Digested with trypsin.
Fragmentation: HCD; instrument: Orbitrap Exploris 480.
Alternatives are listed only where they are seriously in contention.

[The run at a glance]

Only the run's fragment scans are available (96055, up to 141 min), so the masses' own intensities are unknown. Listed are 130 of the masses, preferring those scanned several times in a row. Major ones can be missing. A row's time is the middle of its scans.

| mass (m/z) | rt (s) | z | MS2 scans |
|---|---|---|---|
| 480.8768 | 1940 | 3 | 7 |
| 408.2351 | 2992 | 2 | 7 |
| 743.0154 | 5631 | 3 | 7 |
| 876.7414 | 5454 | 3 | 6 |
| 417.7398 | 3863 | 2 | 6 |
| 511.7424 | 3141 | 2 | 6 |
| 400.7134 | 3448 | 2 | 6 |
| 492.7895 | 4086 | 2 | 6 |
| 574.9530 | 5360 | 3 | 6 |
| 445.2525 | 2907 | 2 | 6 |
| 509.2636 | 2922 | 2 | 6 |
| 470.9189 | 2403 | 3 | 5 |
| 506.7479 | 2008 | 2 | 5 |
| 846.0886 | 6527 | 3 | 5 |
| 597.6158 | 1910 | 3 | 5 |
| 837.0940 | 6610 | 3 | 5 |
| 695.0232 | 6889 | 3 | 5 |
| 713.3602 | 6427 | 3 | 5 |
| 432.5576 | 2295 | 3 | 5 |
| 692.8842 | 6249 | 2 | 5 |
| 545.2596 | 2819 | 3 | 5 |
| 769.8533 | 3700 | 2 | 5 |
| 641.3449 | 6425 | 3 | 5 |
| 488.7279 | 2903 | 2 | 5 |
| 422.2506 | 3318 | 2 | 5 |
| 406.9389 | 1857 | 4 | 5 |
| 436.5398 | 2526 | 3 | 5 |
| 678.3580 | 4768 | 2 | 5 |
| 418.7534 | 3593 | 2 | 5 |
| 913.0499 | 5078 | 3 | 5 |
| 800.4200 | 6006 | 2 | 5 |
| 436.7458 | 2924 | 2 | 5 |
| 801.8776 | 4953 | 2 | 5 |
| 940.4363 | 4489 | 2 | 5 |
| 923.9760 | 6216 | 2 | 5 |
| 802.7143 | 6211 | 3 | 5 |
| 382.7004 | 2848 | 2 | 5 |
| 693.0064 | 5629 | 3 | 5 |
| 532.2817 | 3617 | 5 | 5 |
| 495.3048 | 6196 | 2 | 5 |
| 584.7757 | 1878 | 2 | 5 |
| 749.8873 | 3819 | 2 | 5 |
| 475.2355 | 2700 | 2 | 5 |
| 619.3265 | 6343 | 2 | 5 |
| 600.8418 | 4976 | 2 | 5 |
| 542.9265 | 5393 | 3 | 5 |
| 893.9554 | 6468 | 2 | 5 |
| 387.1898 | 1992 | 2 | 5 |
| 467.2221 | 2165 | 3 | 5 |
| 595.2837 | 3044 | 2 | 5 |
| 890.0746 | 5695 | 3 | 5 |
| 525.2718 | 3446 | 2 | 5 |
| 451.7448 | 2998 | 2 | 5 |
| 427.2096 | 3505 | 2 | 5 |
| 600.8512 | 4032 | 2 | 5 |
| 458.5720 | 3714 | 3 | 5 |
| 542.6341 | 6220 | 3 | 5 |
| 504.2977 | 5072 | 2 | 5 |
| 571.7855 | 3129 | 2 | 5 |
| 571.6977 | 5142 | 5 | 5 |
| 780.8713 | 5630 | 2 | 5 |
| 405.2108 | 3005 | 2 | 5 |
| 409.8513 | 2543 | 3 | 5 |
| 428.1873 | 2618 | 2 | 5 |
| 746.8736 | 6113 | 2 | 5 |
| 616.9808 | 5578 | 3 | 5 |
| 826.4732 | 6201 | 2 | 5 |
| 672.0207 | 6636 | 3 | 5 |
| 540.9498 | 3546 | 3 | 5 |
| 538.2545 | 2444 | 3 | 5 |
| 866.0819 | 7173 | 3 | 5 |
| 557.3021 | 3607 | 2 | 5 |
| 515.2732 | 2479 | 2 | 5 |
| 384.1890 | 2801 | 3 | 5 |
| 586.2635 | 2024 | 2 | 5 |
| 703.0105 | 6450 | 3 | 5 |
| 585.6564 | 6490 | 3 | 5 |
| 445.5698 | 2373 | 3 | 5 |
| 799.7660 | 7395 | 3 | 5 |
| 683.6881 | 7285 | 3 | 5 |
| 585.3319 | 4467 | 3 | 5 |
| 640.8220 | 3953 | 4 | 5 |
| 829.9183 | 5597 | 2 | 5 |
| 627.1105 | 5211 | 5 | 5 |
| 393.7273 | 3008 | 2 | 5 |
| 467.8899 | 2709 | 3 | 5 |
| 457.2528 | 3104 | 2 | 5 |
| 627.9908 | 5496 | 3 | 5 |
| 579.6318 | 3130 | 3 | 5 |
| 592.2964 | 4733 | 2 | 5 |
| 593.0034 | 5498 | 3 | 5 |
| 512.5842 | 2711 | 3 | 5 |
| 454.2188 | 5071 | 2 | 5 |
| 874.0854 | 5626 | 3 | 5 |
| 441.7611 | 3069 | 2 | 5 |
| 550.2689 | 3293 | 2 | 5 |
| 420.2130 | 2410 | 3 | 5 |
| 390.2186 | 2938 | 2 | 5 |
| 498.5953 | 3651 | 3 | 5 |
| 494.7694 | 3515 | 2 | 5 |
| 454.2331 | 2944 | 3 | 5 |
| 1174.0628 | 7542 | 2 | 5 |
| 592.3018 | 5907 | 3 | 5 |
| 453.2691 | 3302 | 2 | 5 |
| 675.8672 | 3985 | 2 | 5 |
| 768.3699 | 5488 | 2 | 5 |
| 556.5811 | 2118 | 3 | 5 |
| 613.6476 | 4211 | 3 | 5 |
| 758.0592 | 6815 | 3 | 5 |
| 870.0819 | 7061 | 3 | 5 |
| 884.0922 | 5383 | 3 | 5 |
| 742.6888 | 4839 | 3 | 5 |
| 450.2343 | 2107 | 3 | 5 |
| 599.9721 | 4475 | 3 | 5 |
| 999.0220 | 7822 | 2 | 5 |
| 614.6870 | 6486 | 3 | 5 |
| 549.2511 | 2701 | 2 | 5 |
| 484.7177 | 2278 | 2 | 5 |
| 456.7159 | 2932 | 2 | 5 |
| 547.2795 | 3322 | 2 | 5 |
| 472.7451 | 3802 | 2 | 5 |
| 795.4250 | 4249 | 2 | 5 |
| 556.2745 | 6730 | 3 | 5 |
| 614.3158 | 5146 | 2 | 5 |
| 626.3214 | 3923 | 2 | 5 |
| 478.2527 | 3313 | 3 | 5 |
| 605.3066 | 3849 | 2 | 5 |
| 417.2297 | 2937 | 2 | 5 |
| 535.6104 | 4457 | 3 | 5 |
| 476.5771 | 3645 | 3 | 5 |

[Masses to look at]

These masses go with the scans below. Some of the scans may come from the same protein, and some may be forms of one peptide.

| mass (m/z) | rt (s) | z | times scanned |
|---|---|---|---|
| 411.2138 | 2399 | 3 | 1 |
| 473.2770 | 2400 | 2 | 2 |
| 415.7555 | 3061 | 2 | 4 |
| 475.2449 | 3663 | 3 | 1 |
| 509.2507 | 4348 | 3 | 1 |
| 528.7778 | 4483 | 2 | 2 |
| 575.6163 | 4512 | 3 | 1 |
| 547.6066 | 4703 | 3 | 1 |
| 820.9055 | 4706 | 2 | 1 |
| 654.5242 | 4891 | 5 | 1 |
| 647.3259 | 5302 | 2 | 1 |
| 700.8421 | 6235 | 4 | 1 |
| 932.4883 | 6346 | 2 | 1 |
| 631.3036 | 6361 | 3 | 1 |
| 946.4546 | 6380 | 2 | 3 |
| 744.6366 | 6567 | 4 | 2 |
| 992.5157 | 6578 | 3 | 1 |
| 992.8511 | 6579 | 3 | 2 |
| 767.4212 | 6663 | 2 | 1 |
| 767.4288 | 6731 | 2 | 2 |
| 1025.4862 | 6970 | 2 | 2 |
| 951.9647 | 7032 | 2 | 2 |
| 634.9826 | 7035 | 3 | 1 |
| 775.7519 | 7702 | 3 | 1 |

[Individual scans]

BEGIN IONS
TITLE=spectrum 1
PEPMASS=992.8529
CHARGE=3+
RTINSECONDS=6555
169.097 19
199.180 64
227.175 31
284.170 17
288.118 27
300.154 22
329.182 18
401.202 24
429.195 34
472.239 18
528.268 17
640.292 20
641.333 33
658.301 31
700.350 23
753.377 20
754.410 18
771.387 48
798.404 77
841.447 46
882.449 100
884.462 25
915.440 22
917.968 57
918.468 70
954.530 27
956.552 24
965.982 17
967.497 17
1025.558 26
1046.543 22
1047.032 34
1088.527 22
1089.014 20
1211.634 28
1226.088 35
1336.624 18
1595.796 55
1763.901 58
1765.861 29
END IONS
Assigned peaks: y2 = 284.170; y6 = 641.333; y7 = 754.410; y8 = 841.447; y9 = 954.530; y10 = 1025.558; y12 = 1211.634; y16 = 1595.796; y16(2+) = 798.404; y18 = 1763.901; y18(2+) = 882.449; y19(2+) = 917.968; y20(2+) = 967.497; y22(2+) = 1046.543; b2 = 227.175; b7 = 700.350; b8 = 771.387; b9 = 884.462; b8-H2O = 753.377; a2 = 199.180; internal-AP = 169.097; internal-SEA = 288.118; internal-DAL = 300.154; internal-ISQ = 329.182; internal-ISEA = 401.202; y19(2+)+i = 918.468
Possible identities: {"LISEAADALSAVAPAPATDGEALSISQAAHK with an M+1 precursor": "almost certain, 99%"}
From: Leucine--tRNA ligase 2 (leuS2, Q1MA25, Rhizobium johnstonii)

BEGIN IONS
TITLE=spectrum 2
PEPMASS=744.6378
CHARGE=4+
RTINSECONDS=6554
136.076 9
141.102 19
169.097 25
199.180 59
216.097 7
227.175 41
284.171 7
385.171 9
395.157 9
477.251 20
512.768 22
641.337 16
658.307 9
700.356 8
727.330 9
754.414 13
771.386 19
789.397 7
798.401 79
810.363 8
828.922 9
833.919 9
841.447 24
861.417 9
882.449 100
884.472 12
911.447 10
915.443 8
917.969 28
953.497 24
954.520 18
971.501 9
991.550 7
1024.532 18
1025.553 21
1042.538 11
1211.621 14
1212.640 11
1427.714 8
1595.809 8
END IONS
Assigned peaks: y2 = 284.171; y6 = 641.337; y7 = 754.414; y8 = 841.447; y9 = 954.520; y12 = 1211.621; y14 = 1427.714; y16 = 1595.809; y16(2+) = 798.401; y17(2+) = 833.919; y18(2+) = 882.449; y19(2+) = 917.969; b2 = 227.175; b7 = 700.356; b8 = 771.386; b9 = 884.472; b10 = 971.501; b11 = 1042.538; b13 = 1212.640; y16-H2O(2+) = 789.397; b10-H2O = 953.497; b11-H2O = 1024.532; a2 = 199.180; internal-AP-CO = 141.102; internal-AP = 169.097; internal-SQ = 216.097; internal-PATD = 385.171
Possible identities: {"LISEAADALSAVAPAPATDGEALSISQAAHK": "almost certain, 99%"}
From: Leucine--tRNA ligase 2 (leuS2, Q1MA25, Rhizobium johnstonii)

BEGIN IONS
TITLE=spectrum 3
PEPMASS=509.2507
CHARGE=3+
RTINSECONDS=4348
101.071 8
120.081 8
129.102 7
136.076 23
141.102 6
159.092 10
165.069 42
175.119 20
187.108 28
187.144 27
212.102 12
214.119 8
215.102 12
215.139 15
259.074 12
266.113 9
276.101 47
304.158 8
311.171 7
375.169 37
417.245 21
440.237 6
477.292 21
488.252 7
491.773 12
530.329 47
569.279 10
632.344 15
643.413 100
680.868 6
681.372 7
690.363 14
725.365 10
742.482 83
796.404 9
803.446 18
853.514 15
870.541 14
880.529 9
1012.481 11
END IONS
Assigned peaks: y1 = 175.119; y4 = 440.237; y5 = 569.279; y7 = 725.365; y8 = 796.404; y10 = 1012.481; b2 = 215.102; a2 = 187.108; immonium W = 159.092
Possible identities: {"DVIWSEAGVEGAHR": "highly likely, 90%"}
From: Leucine--tRNA ligase 2 (leuS2, Q1MA25, Rhizobium johnstonii) (or a close relative)
Probable second peptide in the scan: M[+15.9949]QVILLER [z=2] - b2 = 276.101; b3 = 375.169; y3 = 417.245; b4 = 488.252; y4 = 530.329; y5 = 643.413; y6 = 742.482; y7 = 870.541

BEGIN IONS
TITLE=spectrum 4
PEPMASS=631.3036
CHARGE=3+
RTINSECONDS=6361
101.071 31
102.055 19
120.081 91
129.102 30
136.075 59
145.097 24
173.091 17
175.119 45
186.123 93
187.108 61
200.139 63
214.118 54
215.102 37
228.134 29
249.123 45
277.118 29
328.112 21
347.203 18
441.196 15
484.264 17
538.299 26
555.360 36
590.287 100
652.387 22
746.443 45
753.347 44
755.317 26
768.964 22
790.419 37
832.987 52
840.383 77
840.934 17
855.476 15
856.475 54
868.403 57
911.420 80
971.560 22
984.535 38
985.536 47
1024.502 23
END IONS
Assigned peaks: y1 = 175.119; y3 = 347.203; y6 = 590.287; y7 = 753.347; y8 = 840.383; y9 = 911.420; y10 = 1024.502; b2 = 214.118; b7 = 755.317; b8 = 868.403; a2 = 186.123; internal-TA-CO = 145.097; internal-TA = 173.091; internal-VD-CO = 187.108; internal-VD = 215.102; internal-DPD = 328.112; internal-PDDI = 441.196; immonium Y = 136.075
Possible identities: {"NVVDPDDIIASYGADTAR": "almost certain, 99%"}
From: Leucine--tRNA ligase 2 (leuS2, Q1MA25, Rhizobium johnstonii) (or a close relative)

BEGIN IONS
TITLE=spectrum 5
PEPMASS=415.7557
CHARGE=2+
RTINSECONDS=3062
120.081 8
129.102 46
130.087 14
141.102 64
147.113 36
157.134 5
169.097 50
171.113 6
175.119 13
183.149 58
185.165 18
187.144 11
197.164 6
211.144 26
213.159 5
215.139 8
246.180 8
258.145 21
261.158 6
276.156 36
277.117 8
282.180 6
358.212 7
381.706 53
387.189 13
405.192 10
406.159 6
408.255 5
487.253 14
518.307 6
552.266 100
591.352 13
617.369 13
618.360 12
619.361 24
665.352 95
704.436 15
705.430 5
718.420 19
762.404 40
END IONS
Assigned peaks: -
Possible identities: unidentified

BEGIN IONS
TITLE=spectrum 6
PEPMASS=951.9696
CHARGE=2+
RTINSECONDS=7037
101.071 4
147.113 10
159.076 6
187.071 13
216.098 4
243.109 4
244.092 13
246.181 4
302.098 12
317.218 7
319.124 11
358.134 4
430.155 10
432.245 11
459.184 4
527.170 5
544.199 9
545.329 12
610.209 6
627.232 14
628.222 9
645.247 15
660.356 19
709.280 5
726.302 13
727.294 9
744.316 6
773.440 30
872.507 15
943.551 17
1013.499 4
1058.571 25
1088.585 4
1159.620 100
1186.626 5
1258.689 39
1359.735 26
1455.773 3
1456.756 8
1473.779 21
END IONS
Assigned peaks: y1 = 147.113; y2 = 246.181; y3 = 317.218; y4 = 432.245; y5 = 545.329; y6 = 660.356; y7 = 773.440; y8 = 872.507; y9 = 943.551; y10 = 1058.571; y11 = 1159.620; y12 = 1258.689; y13 = 1359.735; y14 = 1473.779; b2 = 187.071; b3 = 302.098; b4 = 430.155; b5 = 544.199; b6 = 645.247; b7 = 744.316; y14-H2O = 1455.773; y14-NH3 = 1456.756; b5-NH3 = 527.170; b6-H2O = 627.232; b6-NH3 = 628.222; b7-H2O = 726.302; b7-NH3 = 727.294; a2 = 159.076; internal-NT = 216.098; internal-QN = 243.109; internal-DQ = 244.092; internal-DQN = 358.134; internal-DQNT = 459.184; immonium Q = 101.071
Possible identities: {"DADQNTVTDAVLDLDAVK": "almost certain, 99%"}
From: Leucine--tRNA ligase 2 (leuS2, Q1MA25, Rhizobium johnstonii)

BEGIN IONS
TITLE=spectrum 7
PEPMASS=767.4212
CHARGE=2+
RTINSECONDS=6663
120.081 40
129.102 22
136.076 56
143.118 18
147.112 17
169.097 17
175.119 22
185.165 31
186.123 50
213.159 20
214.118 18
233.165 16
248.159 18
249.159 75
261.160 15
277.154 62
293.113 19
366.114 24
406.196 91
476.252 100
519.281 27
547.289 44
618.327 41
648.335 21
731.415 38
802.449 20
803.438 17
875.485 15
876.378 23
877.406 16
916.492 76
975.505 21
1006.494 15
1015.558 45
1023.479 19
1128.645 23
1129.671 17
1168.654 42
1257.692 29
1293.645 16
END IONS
Assigned peaks: y1 = 147.112; y2 = 248.159; y4 = 476.252; y5 = 547.289; y6 = 618.327; y7 = 731.415; y8 = 802.449; y9 = 916.492; y10 = 1015.558; y11 = 1128.645; y12 = 1257.692; b2 = 277.154; b3 = 406.196; b4 = 519.281; b7 = 803.438; y1-H2O = 129.102; a2 = 249.159; internal-AP = 169.097; internal-LV-CO = 185.165; internal-VN-CO = 186.123; internal-LV = 213.159; internal-VN = 214.118; internal-YE = 293.113; immonium Y = 136.076
Possible identities: {"IYELVNALAAPMTK": "almost certain, 99%"}
From: Leucine--tRNA ligase 2 (leuS2, Q1MA25, Rhizobium johnstonii)

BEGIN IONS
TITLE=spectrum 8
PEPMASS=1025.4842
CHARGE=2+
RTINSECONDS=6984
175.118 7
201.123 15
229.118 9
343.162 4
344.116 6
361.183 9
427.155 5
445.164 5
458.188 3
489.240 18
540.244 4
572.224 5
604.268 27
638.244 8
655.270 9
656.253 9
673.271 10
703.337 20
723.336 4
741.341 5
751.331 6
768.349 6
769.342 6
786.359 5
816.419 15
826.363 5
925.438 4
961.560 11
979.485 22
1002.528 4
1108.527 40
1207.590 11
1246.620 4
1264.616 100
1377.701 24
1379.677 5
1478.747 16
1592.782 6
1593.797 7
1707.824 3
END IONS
Assigned peaks: -
Possible identities: no peptide assigned

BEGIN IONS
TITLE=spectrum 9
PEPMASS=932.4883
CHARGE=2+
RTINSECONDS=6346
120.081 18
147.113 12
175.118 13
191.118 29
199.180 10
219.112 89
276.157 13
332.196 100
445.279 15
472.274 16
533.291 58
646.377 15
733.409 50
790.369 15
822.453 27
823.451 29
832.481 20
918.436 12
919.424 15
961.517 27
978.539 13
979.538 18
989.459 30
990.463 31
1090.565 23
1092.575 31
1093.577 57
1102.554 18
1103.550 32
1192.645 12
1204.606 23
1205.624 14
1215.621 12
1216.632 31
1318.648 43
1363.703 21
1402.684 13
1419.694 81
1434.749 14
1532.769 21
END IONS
Assigned peaks: y1 = 147.113; y2 = 276.157; y5 = 533.291; y6 = 646.377; y7 = 733.409; y8 = 832.481; y9 = 961.517; y10 = 1090.565; y11 = 1204.606; y12 = 1318.648; y13 = 1419.694; y14 = 1532.769; b2 = 219.112; b3 = 332.196; b4 = 445.279; a2 = 191.118; immonium F = 120.081
Possible identities: {"AFLLTNNEEVSIGSIEK": "almost certain, 99%"}
From: Leucine--tRNA ligase 2 (leuS2, Q1MA25, Rhizobium johnstonii)

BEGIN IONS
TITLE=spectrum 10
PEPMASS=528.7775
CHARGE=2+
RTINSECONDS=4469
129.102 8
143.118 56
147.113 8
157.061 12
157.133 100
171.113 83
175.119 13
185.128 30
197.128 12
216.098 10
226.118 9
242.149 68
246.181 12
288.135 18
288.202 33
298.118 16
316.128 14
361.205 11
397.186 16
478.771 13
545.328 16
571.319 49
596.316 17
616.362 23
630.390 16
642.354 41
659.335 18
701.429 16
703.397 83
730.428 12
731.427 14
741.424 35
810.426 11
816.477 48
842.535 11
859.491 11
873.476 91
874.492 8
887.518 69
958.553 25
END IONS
Assigned peaks: y1 = 175.119; y2 = 288.202; y5 = 571.319; y6 = 642.354; y7 = 741.424; b2 = 316.128; b2-H2O = 298.118; b3-H2O = 397.186; a2 = 288.135
Possible identities: {"EWVAPADIR": "almost certain, 99%"}
From: Leucine--tRNA ligase 2 (leuS2, Q1MA25, Rhizobium johnstonii) (or a close relative)
Probable second peptide in the scan: VAALSAAIDVK [z=2] - y1 = 147.113; b2 = 171.113; b3 = 242.149; y2 = 246.181; y3 = 361.205; y5 = 545.328; y6 = 616.362; y7 = 703.397; y8 = 816.477; y9 = 887.518; y10 = 958.553

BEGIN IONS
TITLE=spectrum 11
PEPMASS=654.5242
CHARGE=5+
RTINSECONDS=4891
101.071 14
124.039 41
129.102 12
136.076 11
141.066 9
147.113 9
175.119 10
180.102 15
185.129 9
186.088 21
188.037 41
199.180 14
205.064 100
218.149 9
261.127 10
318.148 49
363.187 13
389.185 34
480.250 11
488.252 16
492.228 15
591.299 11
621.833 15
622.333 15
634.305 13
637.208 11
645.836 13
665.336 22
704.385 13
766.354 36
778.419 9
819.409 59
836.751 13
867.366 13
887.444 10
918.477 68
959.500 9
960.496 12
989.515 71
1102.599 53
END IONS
Assigned peaks: -
Possible identities: no reliable match
Several fragments fit a peptide of similar m/z: GM[+15.9949]LAVDLVESEK [z=2] - y1 = 147.113; b2 = 205.064; b3 = 318.148; y3 = 363.187; b4 = 389.185; b5 = 488.252; y4 = 492.228; y5 = 591.299; y6 = 704.385; y7 = 819.409; y8 = 918.477; y9 = 989.515; y10 = 1102.599

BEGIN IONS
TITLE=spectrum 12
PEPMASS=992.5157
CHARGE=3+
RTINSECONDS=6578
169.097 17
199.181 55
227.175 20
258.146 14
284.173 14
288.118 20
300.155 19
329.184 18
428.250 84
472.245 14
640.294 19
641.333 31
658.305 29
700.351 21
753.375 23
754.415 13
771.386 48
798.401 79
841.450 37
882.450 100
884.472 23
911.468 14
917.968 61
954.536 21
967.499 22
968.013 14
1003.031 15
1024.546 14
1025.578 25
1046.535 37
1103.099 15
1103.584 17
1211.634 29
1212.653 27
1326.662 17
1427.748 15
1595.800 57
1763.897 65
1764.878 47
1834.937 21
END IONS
Same neutral mass as scan 2, in a different charge state and at about the same time. The peaks in common include that scan's y7, y8, y9, y12, y16, y16(2+), y18(2+) and y19(2+).
Assigned peaks: y2 = 284.173; y6 = 641.333; y7 = 754.415; y8 = 841.450; y9 = 954.536; y10 = 1025.578; y12 = 1211.634; y13 = 1326.662; y16 = 1595.800; y16(2+) = 798.401; y18 = 1763.897; y18(2+) = 882.450; y19 = 1834.937; y19(2+) = 917.968; y20(2+) = 967.499; y21(2+) = 1003.031; y22(2+) = 1046.535; b2 = 227.175; b7 = 700.351; b8 = 771.386; b9 = 884.472; b13 = 1212.653; b19 = 1764.878; b8-H2O = 753.375; a2 = 199.181; internal-AP = 169.097; internal-SAV = 258.146; internal-SEA = 288.118; internal-DAL = 300.155; internal-ISQ = 329.184
Possible identities: {"LISEAADALSAVAPAPATDGEALSISQAAHK": "almost certain, 99%"}
From: Leucine--tRNA ligase 2 (leuS2, Q1MA25, Rhizobium johnstonii)

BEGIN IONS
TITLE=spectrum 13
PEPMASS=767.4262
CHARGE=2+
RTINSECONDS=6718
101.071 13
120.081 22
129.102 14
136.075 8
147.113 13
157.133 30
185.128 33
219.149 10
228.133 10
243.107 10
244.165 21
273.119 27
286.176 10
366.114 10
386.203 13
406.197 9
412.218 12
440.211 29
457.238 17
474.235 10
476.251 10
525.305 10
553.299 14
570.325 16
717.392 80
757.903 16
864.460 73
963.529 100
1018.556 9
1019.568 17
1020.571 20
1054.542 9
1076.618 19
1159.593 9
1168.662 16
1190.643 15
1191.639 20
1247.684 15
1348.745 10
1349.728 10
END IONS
Assigned peaks: y1 = 147.113; y2 = 244.165; y7 = 717.392; y8 = 864.460; y9 = 963.529; y10 = 1076.618; y12 = 1247.684; b2 = 185.128; b3 = 286.176; b5 = 457.238; b6 = 570.325; y1-H2O = 129.102; b5-NH3 = 440.211; b6-NH3 = 553.299; a2 = 157.133; internal-NI = 228.133; internal-TGN = 273.119; internal-LTGN = 386.203; internal-PGFTA = 474.235; immonium F = 120.081
Possible identities: {"ALTGNIVFPGFTAPK with an M+1 precursor": "highly likely, 90%"}
From: Xylulose kinase (xylB, Q1MBL7, Rhizobium johnstonii)

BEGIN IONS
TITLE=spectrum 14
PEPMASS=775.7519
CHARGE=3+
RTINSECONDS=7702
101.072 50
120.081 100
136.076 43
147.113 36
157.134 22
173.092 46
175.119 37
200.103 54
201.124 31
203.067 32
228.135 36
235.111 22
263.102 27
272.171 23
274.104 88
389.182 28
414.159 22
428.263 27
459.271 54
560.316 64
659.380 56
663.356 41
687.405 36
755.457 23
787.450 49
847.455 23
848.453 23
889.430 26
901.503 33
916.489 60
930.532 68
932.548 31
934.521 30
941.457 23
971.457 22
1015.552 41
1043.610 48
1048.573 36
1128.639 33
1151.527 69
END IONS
Assigned peaks: -
Possible identities: not identified
Several fragments fit a peptide of similar m/z: AAPVTGADEIASLLVEQVTGQVR [z=3] - y1 = 175.119; y4 = 459.271; y5 = 560.316; y6 = 659.380; y8 = 916.489; y9 = 1015.552; y10 = 1128.639

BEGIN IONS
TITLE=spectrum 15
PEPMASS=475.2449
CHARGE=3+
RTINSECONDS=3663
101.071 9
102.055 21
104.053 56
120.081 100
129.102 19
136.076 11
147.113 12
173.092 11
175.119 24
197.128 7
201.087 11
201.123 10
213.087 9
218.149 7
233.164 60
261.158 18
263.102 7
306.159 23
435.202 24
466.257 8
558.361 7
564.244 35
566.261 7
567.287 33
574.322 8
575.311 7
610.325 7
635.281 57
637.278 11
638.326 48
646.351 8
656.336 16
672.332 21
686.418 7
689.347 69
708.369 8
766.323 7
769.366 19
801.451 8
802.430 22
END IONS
Assigned peaks: y1 = 175.119; y5 = 575.311; y6 = 646.351; b2-H2O = 197.128; immonium E = 102.055; immonium F = 120.081
Possible identities: {"TLVSFDDAETVAR": "about even, 60%", "anything else": "about even, 40%"}
From: HTH luxR-type domain-containing protein (DLJ82_4089, A0A2Z4YMN7, Rhizobium leguminosarum), if the peptide is right
Probable second peptide in the scan: EALRDAMAEEMR [z=3] - b2 = 201.087; y2 = 306.159; y3 = 435.202; y4 = 564.244; y5 = 635.281; b6 = 656.336; y6 = 766.323

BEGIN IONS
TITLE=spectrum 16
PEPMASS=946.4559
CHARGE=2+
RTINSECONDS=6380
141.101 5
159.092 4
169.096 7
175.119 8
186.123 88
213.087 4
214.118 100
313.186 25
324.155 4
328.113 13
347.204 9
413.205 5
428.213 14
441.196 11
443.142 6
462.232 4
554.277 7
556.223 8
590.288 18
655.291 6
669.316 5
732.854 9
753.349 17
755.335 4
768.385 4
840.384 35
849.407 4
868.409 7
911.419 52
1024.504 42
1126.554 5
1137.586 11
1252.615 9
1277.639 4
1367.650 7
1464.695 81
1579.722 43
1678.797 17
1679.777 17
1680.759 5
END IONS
Same neutral mass as scan 4, in a different charge state and at about the same time. Recurring here: scan 4's b8, y1, y3, y6, y7, y8, y9 and y10.
Assigned peaks: y1 = 175.119; y3 = 347.204; y4 = 462.232; y6 = 590.288; y7 = 753.349; y8 = 840.384; y9 = 911.419; y10 = 1024.504; y11 = 1137.586; y12 = 1252.615; y13 = 1367.650; y14 = 1464.695; y14(2+) = 732.854; y15 = 1579.722; y16 = 1678.797; b2 = 214.118; b3 = 313.186; b4 = 428.213; b8 = 868.409; a2 = 186.123; internal-DP = 213.087; internal-DPD = 328.113; internal-PDDI = 441.196; internal-DPDD = 443.142
Possible identities: {"NVVDPDDIIASYGADTAR": "almost certain, 99%"}
From: Leucine--tRNA ligase 2 (leuS2, Q1MA25, Rhizobium johnstonii) (or a close relative)

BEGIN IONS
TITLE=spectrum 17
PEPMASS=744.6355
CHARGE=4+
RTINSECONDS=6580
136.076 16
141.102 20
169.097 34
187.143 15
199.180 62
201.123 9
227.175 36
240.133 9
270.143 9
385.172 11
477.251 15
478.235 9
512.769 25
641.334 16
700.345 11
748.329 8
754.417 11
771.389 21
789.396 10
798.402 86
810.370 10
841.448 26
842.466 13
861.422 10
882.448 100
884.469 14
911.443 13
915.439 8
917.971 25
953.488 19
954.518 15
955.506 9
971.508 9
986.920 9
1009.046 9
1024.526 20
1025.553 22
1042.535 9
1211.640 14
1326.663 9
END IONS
The same precursor as scan 2 and at about the same time. The peaks in common include that scan's b11, y6, y7, y8, y12, y16(2+), y18(2+) and y19(2+).
Assigned peaks: y6 = 641.334; y7 = 754.417; y8 = 841.448; y12 = 1211.640; y13 = 1326.663; y16(2+) = 798.402; y18(2+) = 882.448; y19(2+) = 917.971; b2 = 227.175; b7 = 700.345; b8 = 771.389; b9 = 884.469; b10 = 971.508; b11 = 1042.535; y16-H2O(2+) = 789.396; b10-H2O = 953.488; b11-H2O = 1024.526; a2 = 199.180; internal-AP-CO = 141.102; internal-AP = 169.097; internal-IS = 201.123; internal-APA = 240.133; internal-PAT = 270.143; internal-PATD = 385.172
Possible identities: {"LISEAADALSAVAPAPATDGEALSISQAAHK": "highly likely, 90%"}
From: Leucine--tRNA ligase 2 (leuS2, Q1MA25, Rhizobium johnstonii)

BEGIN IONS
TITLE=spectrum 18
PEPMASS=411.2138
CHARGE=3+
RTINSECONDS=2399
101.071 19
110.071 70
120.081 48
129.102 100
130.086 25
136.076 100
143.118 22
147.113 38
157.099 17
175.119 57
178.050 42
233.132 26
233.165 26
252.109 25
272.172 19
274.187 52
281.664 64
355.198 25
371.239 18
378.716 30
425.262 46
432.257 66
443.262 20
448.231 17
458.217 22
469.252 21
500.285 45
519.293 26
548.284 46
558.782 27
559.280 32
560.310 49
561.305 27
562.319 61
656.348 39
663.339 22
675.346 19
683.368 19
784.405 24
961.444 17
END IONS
Assigned peaks: -
Possible identities: no confident match

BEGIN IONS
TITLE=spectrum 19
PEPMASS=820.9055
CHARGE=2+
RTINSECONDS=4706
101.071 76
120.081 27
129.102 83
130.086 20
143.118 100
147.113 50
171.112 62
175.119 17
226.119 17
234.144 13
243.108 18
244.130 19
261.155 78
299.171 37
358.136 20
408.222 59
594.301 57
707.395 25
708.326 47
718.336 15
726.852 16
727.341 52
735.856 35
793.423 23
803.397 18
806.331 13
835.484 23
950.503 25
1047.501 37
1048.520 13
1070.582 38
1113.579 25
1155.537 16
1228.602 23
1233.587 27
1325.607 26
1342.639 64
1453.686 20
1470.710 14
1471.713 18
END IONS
Assigned peaks: y1 = 147.113; y2 = 261.155; y3 = 408.222; y4 = 594.301; y5 = 707.395; y6 = 835.484; y7 = 950.503; y8 = 1113.579; y9 = 1228.602; y10 = 1342.639; y11 = 1470.710; y11(2+) = 735.856; b2 = 171.112; b3 = 299.171; b7 = 806.331; b9 = 1047.501; b10 = 1233.587; y1-H2O = 129.102; y1-NH3 = 130.086; y2-NH3 = 244.130; y10-NH3 = 1325.607; y11-NH3 = 1453.686; y11-H2O(2+) = 726.852; y11-NH3(2+) = 727.341; a2 = 143.118; internal-QN = 243.108; internal-QND = 358.136; immonium Q = 101.071; immonium F = 120.081; y11+i = 1471.713
Possible identities: {"AVQNDYDKLWFNK": "almost certain, 99%"}
From: Leucine--tRNA ligase 2 (leuS2, Q1MA25, Rhizobium johnstonii)

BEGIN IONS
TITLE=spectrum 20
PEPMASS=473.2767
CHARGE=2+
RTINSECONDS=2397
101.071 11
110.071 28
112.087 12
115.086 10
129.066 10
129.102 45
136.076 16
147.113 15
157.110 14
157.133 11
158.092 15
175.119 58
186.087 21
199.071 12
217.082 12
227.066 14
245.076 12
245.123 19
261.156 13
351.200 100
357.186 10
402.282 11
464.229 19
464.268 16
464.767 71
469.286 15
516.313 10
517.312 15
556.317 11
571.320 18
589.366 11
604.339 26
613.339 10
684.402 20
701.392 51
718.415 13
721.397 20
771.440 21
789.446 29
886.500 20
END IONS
Assigned peaks: y1 = 175.119; y5 = 589.366; y6 = 718.415; y7 = 789.446; b3 = 357.186; b5 = 571.320; b6 = 684.402; b7 = 771.440; y1-H2O = 157.110; y1-NH3 = 158.092; y2-NH3 = 245.123; y6-NH3(2+) = 351.200; precursor-H2O(2+) = 464.268; precursor-NH3(2+) = 464.767; immonium R-NH3 = 112.087
Possible identities: {"RAELTISR": "almost certain, 99%"}
From: Leucine--tRNA ligase 2 (leuS2, Q1MA25, Rhizobium johnstonii) (or a close relative)

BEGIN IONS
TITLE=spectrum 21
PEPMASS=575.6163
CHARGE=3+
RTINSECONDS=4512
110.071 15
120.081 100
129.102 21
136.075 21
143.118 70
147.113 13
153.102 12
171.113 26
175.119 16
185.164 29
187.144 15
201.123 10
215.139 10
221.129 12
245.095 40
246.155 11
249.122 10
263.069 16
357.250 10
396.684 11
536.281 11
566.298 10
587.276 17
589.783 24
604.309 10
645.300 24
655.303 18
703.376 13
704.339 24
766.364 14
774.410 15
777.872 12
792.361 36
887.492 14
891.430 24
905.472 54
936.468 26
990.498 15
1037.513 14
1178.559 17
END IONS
Assigned peaks: y1 = 175.119; y5 = 655.303; y6 = 792.361; y6(2+) = 396.684; y7 = 891.430; y8 = 990.498; y10 = 1178.559; y10(2+) = 589.783; y12(2+) = 704.339; y13(2+) = 777.872; b2 = 171.113; b6 = 604.309; y11-NH3(2+) = 645.300; b2-H2O = 153.102; b6-NH3 = 587.276; a2 = 143.118; internal-FT-CO = 221.129; internal-FT = 249.122; immonium H = 110.071; immonium F = 120.081; immonium Y = 136.075
Possible identities: {"GLFTQGMVVHETYSR": "almost certain, 99%"}
From: Leucine--tRNA ligase 2 (leuS2, Q1MA25, Rhizobium johnstonii) (or a close relative)

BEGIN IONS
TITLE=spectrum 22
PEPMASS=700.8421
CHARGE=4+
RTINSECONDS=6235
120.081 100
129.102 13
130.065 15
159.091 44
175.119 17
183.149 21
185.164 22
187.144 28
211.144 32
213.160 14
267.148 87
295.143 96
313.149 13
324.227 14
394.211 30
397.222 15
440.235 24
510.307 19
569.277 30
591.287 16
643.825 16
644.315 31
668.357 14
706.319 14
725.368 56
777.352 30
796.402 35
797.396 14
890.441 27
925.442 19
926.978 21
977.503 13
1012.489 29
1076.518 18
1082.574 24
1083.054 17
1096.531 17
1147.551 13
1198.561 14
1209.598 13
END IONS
Compared with scan 3, this peptide measures about 1274.61 Da heavier. The peaks in common include that scan's y1, y4, y5, y7 and y10.
Assigned peaks: y1 = 175.119; y4 = 440.235; y5 = 569.277; y6 = 668.357; y7 = 725.368; y9 = 925.442; y10 = 1012.489; y11 = 1198.561; y21(2+) = 1147.551; b2 = 295.143; b3 = 394.211; b7 = 796.402; b22(2+) = 1209.598; a2 = 267.148; internal-VL-CO = 185.164; internal-VL = 213.160; immonium F = 120.081; immonium W = 159.091
Possible identities: {"FFVLSDSPPERDVIWSEAGVEGAHR": "highly likely, 90%"}
From: Leucine--tRNA ligase 2 (leuS2, Q1MA25, Rhizobium johnstonii) (or a close relative)

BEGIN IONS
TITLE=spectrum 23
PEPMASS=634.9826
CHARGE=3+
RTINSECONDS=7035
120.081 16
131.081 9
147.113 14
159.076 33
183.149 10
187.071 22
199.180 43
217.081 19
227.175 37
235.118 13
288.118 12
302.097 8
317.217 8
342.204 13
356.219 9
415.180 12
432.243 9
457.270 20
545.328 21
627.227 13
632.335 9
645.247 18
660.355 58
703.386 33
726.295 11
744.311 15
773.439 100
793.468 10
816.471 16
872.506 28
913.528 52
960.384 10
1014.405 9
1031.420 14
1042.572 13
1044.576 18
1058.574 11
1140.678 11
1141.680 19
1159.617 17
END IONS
The same neutral mass as scan 6, at another charge and at about the same time. Shared peaks include that scan's y3, y4, y5, y6, y7, y8, y10 and y11.
Assigned peaks: y1 = 147.113; y3 = 317.217; y4 = 432.243; y5 = 545.328; y6 = 660.355; y7 = 773.439; y8 = 872.506; y10 = 1058.574; y11 = 1159.617; b2 = 187.071; b3 = 302.097; b6 = 645.247; b7 = 744.311; b9 = 960.384; b10 = 1031.420; b10-NH3 = 1014.405; a2 = 159.076; internal-TD = 217.081; internal-TDA = 288.118; internal-LDL = 342.204; internal-DLDA = 415.180
Possible identities: {"DADQNTVTDAVLDLDAVK": "almost certain, 99%"}
From: Leucine--tRNA ligase 2 (leuS2, Q1MA25, Rhizobium johnstonii)
Probable second peptide in the scan: LLEPLGMLNIR [z=2] - b2 = 227.175; b3 = 356.219; y6 = 703.386; y7 = 816.471; y8 = 913.528; y9 = 1042.572

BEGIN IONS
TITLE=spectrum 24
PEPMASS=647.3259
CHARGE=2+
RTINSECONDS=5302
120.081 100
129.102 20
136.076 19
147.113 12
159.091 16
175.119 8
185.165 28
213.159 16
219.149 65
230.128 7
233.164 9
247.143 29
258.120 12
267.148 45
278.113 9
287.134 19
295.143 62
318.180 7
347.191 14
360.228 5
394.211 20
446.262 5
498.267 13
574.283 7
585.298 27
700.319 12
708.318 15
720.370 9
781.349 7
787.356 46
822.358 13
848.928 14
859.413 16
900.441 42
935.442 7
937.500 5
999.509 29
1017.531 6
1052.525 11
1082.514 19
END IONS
Compared with scan 22, this peptide measures about 1506.70 Da lighter. Shared peaks include scan 22's b2, b3 and y1.
Assigned peaks: y1 = 175.119; y4 = 498.267; y5 = 585.298; y6 = 700.319; y7 = 787.356; y8 = 900.441; y9 = 999.509; b2 = 295.143; b3 = 394.211; y2-NH3 = 287.134; a2 = 267.148; internal-FV-CO = 219.149; internal-FV = 247.143; immonium F = 120.081
Possible identities: {"FFVLSDSPPER": "almost certain, 99%"}
From: Leucine--tRNA ligase 2 (leuS2, Q1MA25, Rhizobium johnstonii) (or a close relative)
Probable second peptide in the scan: VIFINPYEGDK [z=2] - y1 = 147.113; b2 = 213.159; b3 = 360.228; y6 = 708.318; y7 = 822.358; y8 = 935.442; y9 = 1082.514

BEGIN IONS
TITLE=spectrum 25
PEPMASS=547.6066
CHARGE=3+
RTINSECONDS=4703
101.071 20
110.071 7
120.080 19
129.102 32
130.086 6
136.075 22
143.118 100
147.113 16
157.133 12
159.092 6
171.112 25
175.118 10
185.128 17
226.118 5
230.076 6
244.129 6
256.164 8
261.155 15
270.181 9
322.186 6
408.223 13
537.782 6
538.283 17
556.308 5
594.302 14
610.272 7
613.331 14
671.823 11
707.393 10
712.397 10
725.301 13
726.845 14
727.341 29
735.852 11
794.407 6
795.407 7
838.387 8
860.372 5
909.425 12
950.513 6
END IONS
The same neutral mass as scan 19, in a different charge state and at about the same time. Shared peaks include scan 19's b2, y1, y2, y3, y4, y5, y7 and y11(2+).
Assigned peaks: y1 = 147.113; y2 = 261.155; y3 = 408.223; y4 = 594.302; y5 = 707.393; y7 = 950.513; y10(2+) = 671.823; y11(2+) = 735.852; b2 = 171.112; y1-H2O = 129.102; y1-NH3 = 130.086; y2-NH3 = 244.129; y11-H2O(2+) = 726.845; y11-NH3(2+) = 727.341; a2 = 143.118; internal-ND = 230.076; immonium Q = 101.071; immonium F = 120.080; immonium Y = 136.075; immonium W = 159.092
Possible identities: {"AVQNDYDKLWFNK": "almost certain, 99%"}
From: Leucine--tRNA ligase 2 (leuS2, Q1MA25, Rhizobium johnstonii)
Probable second peptide in the scan: GVLLVGPPGTGK [z=2] - b3 = 270.181; y6 = 556.308; y7 = 613.331; y8 = 712.397

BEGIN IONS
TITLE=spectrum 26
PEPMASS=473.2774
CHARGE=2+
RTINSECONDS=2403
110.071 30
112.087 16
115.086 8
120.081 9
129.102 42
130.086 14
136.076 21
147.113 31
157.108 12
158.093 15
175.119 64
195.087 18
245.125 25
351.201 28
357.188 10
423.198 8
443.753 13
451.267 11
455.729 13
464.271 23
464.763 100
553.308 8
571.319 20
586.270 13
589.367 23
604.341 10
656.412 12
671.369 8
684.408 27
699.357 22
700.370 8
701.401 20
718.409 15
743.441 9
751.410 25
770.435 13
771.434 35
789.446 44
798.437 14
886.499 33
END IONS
The same precursor as scan 20 and at about the same time. The peaks in common include that scan's b3, b5, b6, b7, y1, y5, y6 and y7.
Assigned peaks: y1 = 175.119; y5 = 589.367; y6 = 718.409; y7 = 789.446; b3 = 357.188; b5 = 571.319; b6 = 684.408; b7 = 771.434; y1-H2O = 157.108; y1-NH3 = 158.093; y2-NH3 = 245.125; b5-H2O = 553.308; a6 = 656.412; a7 = 743.441; precursor-H2O(2+) = 464.271; precursor-NH3(2+) = 464.763; immonium R-NH3 = 112.087
Possible identities: {"RAELTISR": "almost certain, 99%"}
From: Leucine--tRNA ligase 2 (leuS2, Q1MA25, Rhizobium johnstonii) (or a close relative)

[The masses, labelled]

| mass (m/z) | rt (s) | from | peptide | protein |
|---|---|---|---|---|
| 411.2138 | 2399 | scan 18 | unassigned | - |
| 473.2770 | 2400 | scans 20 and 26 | RAELTISR | leuS2 (or a close relative) |
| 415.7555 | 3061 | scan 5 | unassigned | - |
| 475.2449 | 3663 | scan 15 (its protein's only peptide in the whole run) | TLVSFDDAETVAR (uncertain) | HTH luxR-type domain-containing protein (A0A2Z4YMN7), if the peptide is right (rests on one peptide) |
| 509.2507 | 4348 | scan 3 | DVIWSEAGVEGAHR | leuS2 (or a close relative) |
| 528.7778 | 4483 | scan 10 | EWVAPADIR | leuS2 (or a close relative) |
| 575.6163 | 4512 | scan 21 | GLFTQGMVVHETYSR | leuS2 (or a close relative) |
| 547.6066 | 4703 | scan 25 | AVQNDYDKLWFNK | leuS2 |
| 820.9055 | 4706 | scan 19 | AVQNDYDKLWFNK | leuS2 |
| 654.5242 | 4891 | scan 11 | unassigned | - |
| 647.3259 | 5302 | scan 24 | FFVLSDSPPER | leuS2 (or a close relative) |
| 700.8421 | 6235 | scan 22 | FFVLSDSPPERDVIWSEAGVEGAHR | leuS2 (or a close relative) |
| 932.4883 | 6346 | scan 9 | AFLLTNNEEVSIGSIEK | leuS2 |
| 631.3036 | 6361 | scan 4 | NVVDPDDIIASYGADTAR | leuS2 (or a close relative) |
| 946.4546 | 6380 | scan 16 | NVVDPDDIIASYGADTAR | leuS2 (or a close relative) |
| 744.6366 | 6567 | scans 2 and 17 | LISEAADALSAVAPAPATDGEALSISQAAHK | leuS2 |
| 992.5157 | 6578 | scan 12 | LISEAADALSAVAPAPATDGEALSISQAAHK | leuS2 |
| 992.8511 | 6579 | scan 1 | LISEAADALSAVAPAPATDGEALSISQAAHK with an M+1 precursor | leuS2 |
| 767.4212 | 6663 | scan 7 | IYELVNALAAPMTK | leuS2 |
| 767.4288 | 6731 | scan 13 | ALTGNIVFPGFTAPK with an M+1 precursor | xylB |
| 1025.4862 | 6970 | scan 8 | unassigned | - |
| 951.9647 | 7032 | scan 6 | DADQNTVTDAVLDLDAVK | leuS2 |
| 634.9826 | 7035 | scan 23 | DADQNTVTDAVLDLDAVK | leuS2 |
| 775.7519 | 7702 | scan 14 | unassigned | - |

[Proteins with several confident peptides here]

- Scans 1, 2, 3, 4, 6, 7, 9, 10, 12, 16, 17, 19, 20, 21, 22, 23, 24, 25 and 26: 12 peptides of Leucine--tRNA ligase 2 (leuS2, Q1MA25, Rhizobium johnstonii). These scans cover residues 577-591, 598-606, 616-632, 639-681, 689-719, 723-735, 740-753 and 828-853 of its 876 residues. 7 of the peptides could also come from a close relative.